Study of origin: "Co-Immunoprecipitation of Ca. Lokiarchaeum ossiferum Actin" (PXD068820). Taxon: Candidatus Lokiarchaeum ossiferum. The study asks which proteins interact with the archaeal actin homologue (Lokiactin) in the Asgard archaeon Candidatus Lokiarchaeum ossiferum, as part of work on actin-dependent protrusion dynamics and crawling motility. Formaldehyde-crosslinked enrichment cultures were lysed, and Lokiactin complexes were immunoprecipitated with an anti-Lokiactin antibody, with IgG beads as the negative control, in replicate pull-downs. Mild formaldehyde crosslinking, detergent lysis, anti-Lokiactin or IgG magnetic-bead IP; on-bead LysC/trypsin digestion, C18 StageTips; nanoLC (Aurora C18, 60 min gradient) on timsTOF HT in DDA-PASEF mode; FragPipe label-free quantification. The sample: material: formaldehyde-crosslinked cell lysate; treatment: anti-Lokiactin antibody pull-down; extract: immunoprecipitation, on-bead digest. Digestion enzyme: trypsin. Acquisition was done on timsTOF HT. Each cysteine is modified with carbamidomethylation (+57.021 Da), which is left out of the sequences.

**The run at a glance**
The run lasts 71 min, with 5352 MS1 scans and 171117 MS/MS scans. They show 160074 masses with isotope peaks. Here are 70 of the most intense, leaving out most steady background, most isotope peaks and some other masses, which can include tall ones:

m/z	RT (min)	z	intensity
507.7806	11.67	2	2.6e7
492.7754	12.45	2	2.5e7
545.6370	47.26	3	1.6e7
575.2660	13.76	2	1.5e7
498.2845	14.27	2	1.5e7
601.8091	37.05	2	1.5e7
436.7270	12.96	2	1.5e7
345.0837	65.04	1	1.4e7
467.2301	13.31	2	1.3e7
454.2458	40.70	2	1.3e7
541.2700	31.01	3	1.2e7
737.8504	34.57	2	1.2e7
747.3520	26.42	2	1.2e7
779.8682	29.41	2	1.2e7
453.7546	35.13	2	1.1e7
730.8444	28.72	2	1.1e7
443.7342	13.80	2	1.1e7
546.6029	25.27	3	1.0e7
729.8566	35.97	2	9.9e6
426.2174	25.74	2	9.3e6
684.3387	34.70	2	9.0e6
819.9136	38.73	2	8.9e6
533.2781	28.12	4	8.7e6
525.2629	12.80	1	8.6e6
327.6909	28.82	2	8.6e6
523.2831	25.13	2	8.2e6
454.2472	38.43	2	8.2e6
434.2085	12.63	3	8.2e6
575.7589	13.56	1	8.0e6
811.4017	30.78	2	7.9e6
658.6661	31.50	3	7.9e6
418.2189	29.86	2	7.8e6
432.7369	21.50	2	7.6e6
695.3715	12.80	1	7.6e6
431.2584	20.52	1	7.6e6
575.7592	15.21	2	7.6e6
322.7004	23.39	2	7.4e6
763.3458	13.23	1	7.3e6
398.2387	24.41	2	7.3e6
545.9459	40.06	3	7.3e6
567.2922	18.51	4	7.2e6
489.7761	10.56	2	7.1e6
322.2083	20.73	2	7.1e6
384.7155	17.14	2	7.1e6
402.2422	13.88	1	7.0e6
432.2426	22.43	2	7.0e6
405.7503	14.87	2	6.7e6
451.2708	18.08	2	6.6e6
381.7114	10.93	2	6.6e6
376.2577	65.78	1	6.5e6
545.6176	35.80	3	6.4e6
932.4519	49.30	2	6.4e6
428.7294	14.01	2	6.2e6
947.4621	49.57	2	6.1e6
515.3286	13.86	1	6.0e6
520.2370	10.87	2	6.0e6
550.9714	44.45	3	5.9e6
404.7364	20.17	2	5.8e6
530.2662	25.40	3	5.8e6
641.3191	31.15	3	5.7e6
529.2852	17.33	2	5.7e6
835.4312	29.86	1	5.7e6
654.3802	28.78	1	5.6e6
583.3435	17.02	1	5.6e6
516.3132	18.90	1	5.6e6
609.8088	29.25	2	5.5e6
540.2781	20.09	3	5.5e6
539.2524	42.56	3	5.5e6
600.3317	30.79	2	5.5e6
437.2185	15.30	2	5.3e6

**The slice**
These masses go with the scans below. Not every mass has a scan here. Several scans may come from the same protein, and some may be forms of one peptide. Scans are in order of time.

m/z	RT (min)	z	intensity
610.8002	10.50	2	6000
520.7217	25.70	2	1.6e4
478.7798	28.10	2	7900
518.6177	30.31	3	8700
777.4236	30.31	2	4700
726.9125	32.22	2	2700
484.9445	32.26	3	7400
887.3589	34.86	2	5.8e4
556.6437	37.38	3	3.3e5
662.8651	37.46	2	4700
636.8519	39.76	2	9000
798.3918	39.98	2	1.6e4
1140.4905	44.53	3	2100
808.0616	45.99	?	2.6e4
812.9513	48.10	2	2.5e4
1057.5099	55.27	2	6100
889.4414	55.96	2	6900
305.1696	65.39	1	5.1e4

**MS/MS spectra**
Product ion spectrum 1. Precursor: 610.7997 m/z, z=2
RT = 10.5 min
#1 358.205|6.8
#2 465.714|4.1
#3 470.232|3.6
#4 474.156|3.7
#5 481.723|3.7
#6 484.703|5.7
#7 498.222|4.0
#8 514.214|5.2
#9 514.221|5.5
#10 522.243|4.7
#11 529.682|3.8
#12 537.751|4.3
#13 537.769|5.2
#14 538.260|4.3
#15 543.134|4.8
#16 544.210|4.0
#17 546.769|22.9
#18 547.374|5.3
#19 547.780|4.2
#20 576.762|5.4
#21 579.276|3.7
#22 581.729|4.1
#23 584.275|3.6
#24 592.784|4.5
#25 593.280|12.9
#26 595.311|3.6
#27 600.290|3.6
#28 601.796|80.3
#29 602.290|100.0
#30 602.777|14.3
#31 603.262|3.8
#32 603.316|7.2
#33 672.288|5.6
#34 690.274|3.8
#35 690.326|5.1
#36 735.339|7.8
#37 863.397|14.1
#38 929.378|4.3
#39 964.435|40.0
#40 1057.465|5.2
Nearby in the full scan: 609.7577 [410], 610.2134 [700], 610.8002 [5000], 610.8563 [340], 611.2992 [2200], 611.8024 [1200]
Peptide call: QKTEMAEQQK (prob. 0.99)
From: Chromosome partition protein Smc (NEF87_000731, A0ABY6HPH9)
Peaks accounted for: 358.205: b3; 470.232: b4-NH3; 537.751: b9^2; 537.769: y9-H2O^2; 538.260: y9-NH3^2; 546.769: y9^2; 600.290: b5-H2O; 601.796: precursor-H2O^2; 602.290: precursor-NH3^2; 603.316: y5; 863.397: y7; 964.435: y8; 1057.465: b9-NH3

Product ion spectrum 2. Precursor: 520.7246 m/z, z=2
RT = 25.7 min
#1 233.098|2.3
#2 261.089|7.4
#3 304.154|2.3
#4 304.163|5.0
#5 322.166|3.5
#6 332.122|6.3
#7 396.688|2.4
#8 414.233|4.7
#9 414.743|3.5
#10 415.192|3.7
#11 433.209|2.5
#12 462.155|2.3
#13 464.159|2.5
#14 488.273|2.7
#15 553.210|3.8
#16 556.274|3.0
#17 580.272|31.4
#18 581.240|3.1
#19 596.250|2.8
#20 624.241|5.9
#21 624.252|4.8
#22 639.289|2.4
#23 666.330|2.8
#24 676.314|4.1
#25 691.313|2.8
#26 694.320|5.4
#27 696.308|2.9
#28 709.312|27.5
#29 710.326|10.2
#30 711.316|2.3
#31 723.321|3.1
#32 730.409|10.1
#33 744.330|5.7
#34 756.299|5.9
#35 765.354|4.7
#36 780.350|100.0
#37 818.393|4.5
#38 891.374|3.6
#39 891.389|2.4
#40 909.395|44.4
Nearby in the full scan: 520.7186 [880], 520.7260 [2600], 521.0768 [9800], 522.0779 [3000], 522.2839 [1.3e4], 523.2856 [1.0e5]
Peptide call: MEAEFEER (prob. 0.99)
From: Chromosome partition protein Smc (NEF87_000731, A0ABY6HPH9)
Peaks accounted for: 233.098: a2; 261.089: b2; 304.163: y2; 332.122: b3; 415.192: y3-H2O; 433.209: y3; 580.272: y4; 691.313: y5-H2O; 709.312: y5; 780.350: y6; 891.389: y7-H2O; 909.395: y7

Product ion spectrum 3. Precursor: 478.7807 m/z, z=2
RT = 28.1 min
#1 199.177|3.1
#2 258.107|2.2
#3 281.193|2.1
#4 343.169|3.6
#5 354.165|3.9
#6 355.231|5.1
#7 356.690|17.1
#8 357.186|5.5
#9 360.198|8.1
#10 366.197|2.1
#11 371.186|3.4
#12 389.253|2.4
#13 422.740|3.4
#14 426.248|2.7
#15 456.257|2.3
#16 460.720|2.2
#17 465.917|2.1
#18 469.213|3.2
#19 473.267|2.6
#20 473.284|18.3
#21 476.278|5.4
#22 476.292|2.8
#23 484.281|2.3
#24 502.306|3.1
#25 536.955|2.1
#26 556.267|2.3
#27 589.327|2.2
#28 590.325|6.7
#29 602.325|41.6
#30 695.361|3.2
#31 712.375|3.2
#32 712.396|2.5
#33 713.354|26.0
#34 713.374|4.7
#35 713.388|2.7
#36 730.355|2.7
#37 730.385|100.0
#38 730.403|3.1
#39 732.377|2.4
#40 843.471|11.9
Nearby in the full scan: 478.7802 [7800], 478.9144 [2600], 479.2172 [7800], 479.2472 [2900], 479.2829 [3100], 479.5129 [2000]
Peptide call: LIQELQGR (prob. 0.99)
From: Chromosome partition protein Smc (NEF87_000731, A0ABY6HPH9)
Peaks accounted for: 199.177: a2; 258.107: int(QE); 343.169: y3-NH3; 355.231: b3; 356.690: y6-H2O^2; 357.186: y6-NH3^2; 360.198: y3; 456.257: y4-NH3; 473.284: y4; 484.281: b4; 602.325: y5; 712.375: y6-H2O; 713.354: y6-NH3; 730.385: y6; 843.471: y7

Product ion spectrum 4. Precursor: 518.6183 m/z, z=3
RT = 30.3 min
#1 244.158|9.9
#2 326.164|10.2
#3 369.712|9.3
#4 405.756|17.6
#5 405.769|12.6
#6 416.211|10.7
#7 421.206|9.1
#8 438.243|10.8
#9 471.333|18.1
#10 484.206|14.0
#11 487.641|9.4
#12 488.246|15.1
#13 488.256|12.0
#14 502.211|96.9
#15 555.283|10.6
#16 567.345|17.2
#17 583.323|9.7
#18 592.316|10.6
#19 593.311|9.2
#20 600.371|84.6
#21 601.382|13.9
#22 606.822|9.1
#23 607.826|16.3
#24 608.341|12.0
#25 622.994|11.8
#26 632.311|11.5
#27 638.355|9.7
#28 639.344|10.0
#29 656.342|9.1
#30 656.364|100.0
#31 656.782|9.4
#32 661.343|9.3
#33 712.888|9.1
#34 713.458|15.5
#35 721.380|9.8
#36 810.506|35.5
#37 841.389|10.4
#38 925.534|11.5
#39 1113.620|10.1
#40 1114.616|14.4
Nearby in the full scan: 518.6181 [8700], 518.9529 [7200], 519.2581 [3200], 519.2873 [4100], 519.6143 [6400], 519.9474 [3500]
Peptide call: IEPTSTDPIEVKPK (prob. 0.99)
From: IFT52 GIFT domain-containing protein (NEF87_003477, A0ABY6HUI4)
Peaks accounted for: 405.756: y7^2; 471.333: y4; 502.211: int(PTSTD); 567.345: int(PIEVK); 600.371: y5; 607.826: y11^2; 656.364: y12^2; 713.458: y6; 810.506: y7; 841.389: b8; 925.534: y8; 1113.620: y10

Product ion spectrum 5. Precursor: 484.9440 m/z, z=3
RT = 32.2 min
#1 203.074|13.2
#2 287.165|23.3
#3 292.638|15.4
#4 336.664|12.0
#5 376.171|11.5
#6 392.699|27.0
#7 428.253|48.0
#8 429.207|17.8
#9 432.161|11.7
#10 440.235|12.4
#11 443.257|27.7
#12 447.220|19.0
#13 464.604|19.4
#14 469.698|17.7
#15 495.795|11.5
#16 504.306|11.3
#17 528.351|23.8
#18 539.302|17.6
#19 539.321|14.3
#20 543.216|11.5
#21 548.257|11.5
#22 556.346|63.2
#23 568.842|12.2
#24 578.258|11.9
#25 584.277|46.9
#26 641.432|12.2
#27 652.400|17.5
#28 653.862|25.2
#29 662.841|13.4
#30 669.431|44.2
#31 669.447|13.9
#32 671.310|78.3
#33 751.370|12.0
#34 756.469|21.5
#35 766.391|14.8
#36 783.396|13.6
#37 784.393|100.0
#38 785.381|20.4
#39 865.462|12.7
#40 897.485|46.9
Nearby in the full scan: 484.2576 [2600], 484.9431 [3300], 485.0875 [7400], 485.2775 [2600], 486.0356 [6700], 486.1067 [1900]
Peptide call: KGGSLLLLSHAGGDK (prob. 0.99)
From: IFT52 GIFT domain-containing protein (NEF87_003477, A0ABY6HUI4)
Peaks accounted for: 292.638: y6^2; 392.699: y8^2; 429.207: y5-H2O; 440.235: y9-H2O^2; 443.257: b5; 447.220: y5; 528.351: a6; 539.321: b11^2; 556.346: b6; 584.277: y6; 641.432: a7; 652.400: b7-NH3; 653.862: b14^2; 669.431: b7; 671.310: y7; 766.391: y8-H2O; 784.393: y8; 897.485: y9

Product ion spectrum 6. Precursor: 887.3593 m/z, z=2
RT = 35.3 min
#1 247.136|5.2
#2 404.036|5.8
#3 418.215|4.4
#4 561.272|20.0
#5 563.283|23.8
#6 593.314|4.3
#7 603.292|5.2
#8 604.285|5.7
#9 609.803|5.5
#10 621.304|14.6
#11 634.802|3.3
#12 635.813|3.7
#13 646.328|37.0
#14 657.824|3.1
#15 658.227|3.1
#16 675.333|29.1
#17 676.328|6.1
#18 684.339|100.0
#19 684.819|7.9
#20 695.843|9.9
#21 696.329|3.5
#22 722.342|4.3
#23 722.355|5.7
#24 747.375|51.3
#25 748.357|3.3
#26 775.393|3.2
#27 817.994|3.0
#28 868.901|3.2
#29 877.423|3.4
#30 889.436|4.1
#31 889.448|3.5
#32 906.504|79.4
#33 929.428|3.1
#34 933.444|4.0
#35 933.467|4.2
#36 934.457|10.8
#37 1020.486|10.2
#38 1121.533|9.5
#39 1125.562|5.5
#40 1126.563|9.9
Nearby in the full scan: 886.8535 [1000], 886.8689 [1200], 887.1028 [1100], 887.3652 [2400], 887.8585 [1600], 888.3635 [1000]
Peptide call: unidentified

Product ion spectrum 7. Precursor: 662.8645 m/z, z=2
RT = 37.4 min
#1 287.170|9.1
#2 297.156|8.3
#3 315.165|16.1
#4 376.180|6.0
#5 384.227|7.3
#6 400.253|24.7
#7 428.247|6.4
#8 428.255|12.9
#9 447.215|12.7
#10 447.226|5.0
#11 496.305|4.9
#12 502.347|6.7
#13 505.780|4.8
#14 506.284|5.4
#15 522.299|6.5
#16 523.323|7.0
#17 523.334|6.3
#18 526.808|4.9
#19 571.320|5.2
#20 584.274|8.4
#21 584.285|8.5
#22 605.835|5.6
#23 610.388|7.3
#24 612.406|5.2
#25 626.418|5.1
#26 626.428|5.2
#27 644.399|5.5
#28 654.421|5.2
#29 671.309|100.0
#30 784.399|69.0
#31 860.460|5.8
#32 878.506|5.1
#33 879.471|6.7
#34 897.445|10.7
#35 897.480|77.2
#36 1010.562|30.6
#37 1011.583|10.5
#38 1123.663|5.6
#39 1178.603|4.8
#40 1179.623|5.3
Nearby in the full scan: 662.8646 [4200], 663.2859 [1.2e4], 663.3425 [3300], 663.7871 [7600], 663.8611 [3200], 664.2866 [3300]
Compared with scan 5, the neutral mass is about 128.10 Da lighter. The peaks in common include that scan's y5, y6, y7, y8 and y9. Moved by the same mass: scan 5's b5 to 315.165 (b4 here), b6 to 428.247 (b5 here).
Peptide call: GGSLLLLSHAGGDK (prob. 0.99)
From: IFT52 GIFT domain-containing protein (NEF87_003477, A0ABY6HUI4)
Peaks accounted for: 287.170: a4; 297.156: b4-H2O; 315.165: b4; 376.180: y4; 400.253: a5; 428.247: b5; 447.215: y5; 505.780: y10^2; 506.284: y10^2 M+1; 523.323: b6-H2O; 584.274: y6; 605.835: y12^2; 626.418: a7; 654.421: b7; 671.309: y7; 784.399: y8; 878.506: b9; 879.471: y9-H2O; 897.480: y9; 1010.562: y10; 1123.663: y11; 1178.603: b13

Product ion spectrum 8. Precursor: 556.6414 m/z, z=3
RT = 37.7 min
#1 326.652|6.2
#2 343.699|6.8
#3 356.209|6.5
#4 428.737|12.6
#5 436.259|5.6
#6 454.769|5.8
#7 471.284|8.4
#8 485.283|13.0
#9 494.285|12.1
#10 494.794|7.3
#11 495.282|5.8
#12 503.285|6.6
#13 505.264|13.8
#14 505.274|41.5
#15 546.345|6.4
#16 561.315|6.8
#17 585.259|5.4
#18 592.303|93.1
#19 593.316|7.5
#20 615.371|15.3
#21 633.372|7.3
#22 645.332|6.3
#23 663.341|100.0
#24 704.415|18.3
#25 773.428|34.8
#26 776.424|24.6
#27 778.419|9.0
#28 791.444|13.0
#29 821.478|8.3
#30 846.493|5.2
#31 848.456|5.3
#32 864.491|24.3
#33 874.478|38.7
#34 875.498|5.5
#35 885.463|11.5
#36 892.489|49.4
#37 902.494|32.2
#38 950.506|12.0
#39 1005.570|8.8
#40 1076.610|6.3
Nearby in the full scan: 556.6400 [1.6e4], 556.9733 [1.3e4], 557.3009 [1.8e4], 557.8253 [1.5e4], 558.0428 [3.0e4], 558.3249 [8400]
Peptide call: [Carbamyl]-LLIYSASTLASGVSSR (prob. 0.35); alternatively anything else (prob. 0.65)
Peaks accounted for: 505.274: y5; 592.303: y6; 633.372: b5; 645.332: y7-H2O; 663.341: y7; 704.415: b6; 773.428: b7-H2O; 776.424: y8; 791.444: b7; 864.491: a8; 874.478: b8-H2O; 892.489: b8; 1005.570: b9; 1076.610: b10

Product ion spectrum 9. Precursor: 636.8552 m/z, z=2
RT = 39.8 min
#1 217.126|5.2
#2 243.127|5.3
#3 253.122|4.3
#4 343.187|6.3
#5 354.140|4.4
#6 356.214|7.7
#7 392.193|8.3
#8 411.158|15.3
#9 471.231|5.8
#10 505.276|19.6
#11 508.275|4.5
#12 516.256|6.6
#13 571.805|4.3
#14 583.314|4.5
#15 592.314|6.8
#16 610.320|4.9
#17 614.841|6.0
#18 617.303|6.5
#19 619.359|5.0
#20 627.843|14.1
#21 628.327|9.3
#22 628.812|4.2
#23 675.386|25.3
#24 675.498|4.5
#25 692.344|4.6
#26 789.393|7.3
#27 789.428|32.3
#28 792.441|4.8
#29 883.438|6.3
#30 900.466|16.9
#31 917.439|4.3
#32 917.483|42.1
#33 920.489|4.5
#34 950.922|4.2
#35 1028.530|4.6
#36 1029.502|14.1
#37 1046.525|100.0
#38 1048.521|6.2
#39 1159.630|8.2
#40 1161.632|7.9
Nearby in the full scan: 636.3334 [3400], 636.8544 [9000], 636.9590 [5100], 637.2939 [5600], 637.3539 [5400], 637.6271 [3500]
Peptide call: LIEQNGLINMK (prob. 0.99)
From: Chromosome partition protein Smc (NEF87_000731, A0ABY6HPH9)
Peaks accounted for: 356.214: b3; 392.193: y3; 505.276: y4; 571.805: y10-NH3^2; 627.843: precursor-H2O^2; 628.327: precursor-NH3^2; 675.386: y6; 789.428: y7; 900.466: y8-NH3; 917.483: y8; 1028.530: y9-H2O; 1029.502: y9-NH3; 1046.525: y9; 1159.630: y10

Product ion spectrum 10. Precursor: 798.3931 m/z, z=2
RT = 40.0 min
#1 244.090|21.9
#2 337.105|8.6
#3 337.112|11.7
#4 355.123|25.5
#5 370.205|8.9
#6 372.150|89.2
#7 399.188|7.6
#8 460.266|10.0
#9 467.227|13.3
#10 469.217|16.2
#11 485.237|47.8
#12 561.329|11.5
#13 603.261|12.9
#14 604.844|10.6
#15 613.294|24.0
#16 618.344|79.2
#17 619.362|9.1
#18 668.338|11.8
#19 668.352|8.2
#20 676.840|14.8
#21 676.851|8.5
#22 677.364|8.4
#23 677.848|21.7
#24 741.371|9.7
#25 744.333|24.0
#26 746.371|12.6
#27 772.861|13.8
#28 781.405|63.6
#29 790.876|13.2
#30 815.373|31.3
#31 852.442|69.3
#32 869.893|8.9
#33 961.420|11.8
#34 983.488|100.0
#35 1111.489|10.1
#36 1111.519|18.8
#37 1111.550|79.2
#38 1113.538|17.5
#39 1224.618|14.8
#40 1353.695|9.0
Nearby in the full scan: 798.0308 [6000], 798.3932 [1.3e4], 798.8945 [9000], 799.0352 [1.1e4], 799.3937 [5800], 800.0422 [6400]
Peptide call: DQQLQMAYGTIAEK (prob. 0.99)
From: Chromosome partition protein Smc (NEF87_000731, A0ABY6HPH9)
Peaks accounted for: 244.090: b2; 355.123: b3-NH3; 370.205: int(QQL); 372.150: b3; 467.227: b4-H2O; 485.237: b4; 561.329: y5; 613.294: b5; 618.344: y6; 668.338: y12-NH3^2; 676.851: y12^2; 744.333: b6; 781.405: y7; 815.373: b7; 852.442: y8; 961.420: b8-NH3; 983.488: y9; 1111.550: y10; 1224.618: y11

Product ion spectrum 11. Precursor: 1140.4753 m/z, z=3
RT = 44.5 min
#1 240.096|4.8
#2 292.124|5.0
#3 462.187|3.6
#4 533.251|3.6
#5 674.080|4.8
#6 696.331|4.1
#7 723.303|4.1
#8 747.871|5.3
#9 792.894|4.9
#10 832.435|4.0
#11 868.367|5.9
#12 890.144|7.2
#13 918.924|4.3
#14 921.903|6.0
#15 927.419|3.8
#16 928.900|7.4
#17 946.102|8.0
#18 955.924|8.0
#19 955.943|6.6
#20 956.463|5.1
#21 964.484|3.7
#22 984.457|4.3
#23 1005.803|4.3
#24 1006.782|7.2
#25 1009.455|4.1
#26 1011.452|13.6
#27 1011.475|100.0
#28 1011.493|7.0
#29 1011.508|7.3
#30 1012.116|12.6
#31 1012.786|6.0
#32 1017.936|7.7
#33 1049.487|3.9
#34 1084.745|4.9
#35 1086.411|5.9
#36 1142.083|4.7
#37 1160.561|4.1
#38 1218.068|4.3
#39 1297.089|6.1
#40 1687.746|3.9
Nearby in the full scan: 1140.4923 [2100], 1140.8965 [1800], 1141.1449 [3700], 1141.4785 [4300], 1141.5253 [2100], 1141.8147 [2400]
Peptide call: none found

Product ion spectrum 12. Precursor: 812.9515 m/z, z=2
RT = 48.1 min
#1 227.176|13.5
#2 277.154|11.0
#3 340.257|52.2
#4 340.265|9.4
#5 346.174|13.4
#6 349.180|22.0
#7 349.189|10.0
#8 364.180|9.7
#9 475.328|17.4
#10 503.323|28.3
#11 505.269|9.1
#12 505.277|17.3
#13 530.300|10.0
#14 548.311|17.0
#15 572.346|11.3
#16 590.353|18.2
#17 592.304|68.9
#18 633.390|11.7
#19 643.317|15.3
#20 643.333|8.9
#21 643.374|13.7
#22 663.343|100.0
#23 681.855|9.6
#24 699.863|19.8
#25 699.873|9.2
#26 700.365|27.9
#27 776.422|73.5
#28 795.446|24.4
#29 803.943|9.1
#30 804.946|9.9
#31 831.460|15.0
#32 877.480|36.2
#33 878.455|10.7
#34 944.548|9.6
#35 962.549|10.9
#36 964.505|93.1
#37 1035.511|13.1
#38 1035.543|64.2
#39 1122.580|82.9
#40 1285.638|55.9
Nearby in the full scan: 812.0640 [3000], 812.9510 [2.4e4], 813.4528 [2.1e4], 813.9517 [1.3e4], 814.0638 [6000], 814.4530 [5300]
Peptide call: LLIYSASTLASGVSSR (prob. 0.99)
Peaks accounted for: 227.176: b2; 277.154: int(IY); 340.257: b3; 349.180: y3; 475.328: a4; 503.323: b4; 505.269: y5; 572.346: b5-H2O; 590.353: b5; 592.304: y6; 643.317: y13^2; 643.374: b6-H2O; 663.343: y7; 699.863: y14^2; 700.365: y14^2 M+1; 776.422: y8; 803.943: precursor-H2O^2; 831.460: b8-H2O; 877.480: y9; 944.548: b9-H2O; 962.549: b9; 964.505: y10; 1035.543: y11; 1122.580: y12; 1285.638: y13

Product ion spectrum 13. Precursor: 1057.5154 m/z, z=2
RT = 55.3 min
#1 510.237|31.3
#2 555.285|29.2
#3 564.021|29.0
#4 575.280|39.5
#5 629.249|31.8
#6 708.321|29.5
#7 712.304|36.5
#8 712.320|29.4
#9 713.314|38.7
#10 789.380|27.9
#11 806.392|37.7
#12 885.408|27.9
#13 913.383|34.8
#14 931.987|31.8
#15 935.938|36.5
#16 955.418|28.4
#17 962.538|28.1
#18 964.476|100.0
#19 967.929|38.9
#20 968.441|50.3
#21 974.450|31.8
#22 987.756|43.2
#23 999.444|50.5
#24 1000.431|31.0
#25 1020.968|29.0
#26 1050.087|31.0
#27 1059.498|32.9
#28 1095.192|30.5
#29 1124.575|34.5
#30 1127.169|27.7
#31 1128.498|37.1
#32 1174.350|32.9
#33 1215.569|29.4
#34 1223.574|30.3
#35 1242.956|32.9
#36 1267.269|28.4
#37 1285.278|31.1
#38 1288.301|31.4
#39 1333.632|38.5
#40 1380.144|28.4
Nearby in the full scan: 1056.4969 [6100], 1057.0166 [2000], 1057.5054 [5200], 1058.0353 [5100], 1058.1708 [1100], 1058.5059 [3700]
Peptide call: QITDSYTDEVFPEIDTLK (prob. 0.60); alternatively anything else (prob. 0.40)
From: VCBS repeat-containing protein (NEF87_004126, A0ABY6HWT4), if the peptide is right
Peaks accounted for: 708.321: b6; 962.538: y8

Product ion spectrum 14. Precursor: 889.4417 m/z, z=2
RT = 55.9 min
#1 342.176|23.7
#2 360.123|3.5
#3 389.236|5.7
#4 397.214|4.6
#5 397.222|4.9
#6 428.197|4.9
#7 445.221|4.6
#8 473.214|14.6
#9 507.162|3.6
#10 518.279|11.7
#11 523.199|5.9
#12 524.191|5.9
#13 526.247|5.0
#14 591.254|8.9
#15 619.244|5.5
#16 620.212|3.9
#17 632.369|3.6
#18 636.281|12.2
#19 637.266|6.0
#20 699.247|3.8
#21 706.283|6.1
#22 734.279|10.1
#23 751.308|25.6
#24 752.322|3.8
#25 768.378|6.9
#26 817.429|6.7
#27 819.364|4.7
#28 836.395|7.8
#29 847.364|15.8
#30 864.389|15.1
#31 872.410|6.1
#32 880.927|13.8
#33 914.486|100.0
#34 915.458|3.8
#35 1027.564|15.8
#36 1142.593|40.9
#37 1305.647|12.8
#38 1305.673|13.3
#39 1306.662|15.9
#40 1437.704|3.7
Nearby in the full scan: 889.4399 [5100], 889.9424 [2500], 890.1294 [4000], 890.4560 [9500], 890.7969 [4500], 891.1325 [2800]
Peptide call: INNMYDLPADIEELK (prob. 0.99)
From: Chromosome partition protein Smc (NEF87_000731, A0ABY6HPH9)
Peaks accounted for: 342.176: b3; 389.236: y3; 445.221: a4; 473.214: b4; 518.279: y4; 523.199: int(NNMY); 526.247: int(PADIE); 619.244: b5-NH3; 636.281: b5; 734.279: b6-NH3; 751.308: b6; 817.429: y7; 836.395: a7; 847.364: b7-NH3; 864.389: b7; 880.927: precursor-NH3^2; 914.486: y8; 1027.564: y9; 1142.593: y10; 1305.647: y11

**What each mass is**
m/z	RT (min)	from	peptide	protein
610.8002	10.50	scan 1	QKTEMAEQQK	Chromosome partition protein Smc (A0ABY6HPH9)
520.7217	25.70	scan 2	MEAEFEER	Chromosome partition protein Smc (A0ABY6HPH9)
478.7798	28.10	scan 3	LIQELQGR	Chromosome partition protein Smc (A0ABY6HPH9)
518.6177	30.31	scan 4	IEPTSTDPIEVKPK	IFT52 GIFT domain-containing protein (A0ABY6HUI4)
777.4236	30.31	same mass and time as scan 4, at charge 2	IEPTSTDPIEVKPK	IFT52 GIFT domain-containing protein (A0ABY6HUI4)
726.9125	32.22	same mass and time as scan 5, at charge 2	KGGSLLLLSHAGGDK	IFT52 GIFT domain-containing protein (A0ABY6HUI4)
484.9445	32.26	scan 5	KGGSLLLLSHAGGDK	IFT52 GIFT domain-containing protein (A0ABY6HUI4)
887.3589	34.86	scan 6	not assigned	-
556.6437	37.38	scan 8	[Carbamyl]-LLIYSASTLASGVSSR (only a guess)	-
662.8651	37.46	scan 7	GGSLLLLSHAGGDK	IFT52 GIFT domain-containing protein (A0ABY6HUI4)
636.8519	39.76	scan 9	LIEQNGLINMK	Chromosome partition protein Smc (A0ABY6HPH9)
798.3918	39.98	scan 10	DQQLQMAYGTIAEK	Chromosome partition protein Smc (A0ABY6HPH9)
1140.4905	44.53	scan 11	not assigned	-
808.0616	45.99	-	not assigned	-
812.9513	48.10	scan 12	LLIYSASTLASGVSSR	-
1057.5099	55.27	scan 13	QITDSYTDEVFPEIDTLK (uncertain)	VCBS repeat-containing protein (A0ABY6HWT4), if the peptide is right
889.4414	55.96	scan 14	INNMYDLPADIEELK	Chromosome partition protein Smc (A0ABY6HPH9)
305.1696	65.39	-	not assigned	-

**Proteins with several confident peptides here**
- Scans 1, 2, 3, 9, 10 and 14: 6 peptides of Chromosome partition protein Smc (NEF87_000731, A0ABY6HPH9). These scans cover residues 37-69, 83-96, 128-138 and 188-195 of its 452 residues.
- Scans 4, 5 and 7: 3 peptides of IFT52 GIFT domain-containing protein (NEF87_003477, A0ABY6HUI4). These scans cover residues 80-94 and 408-421 of its 497 residues.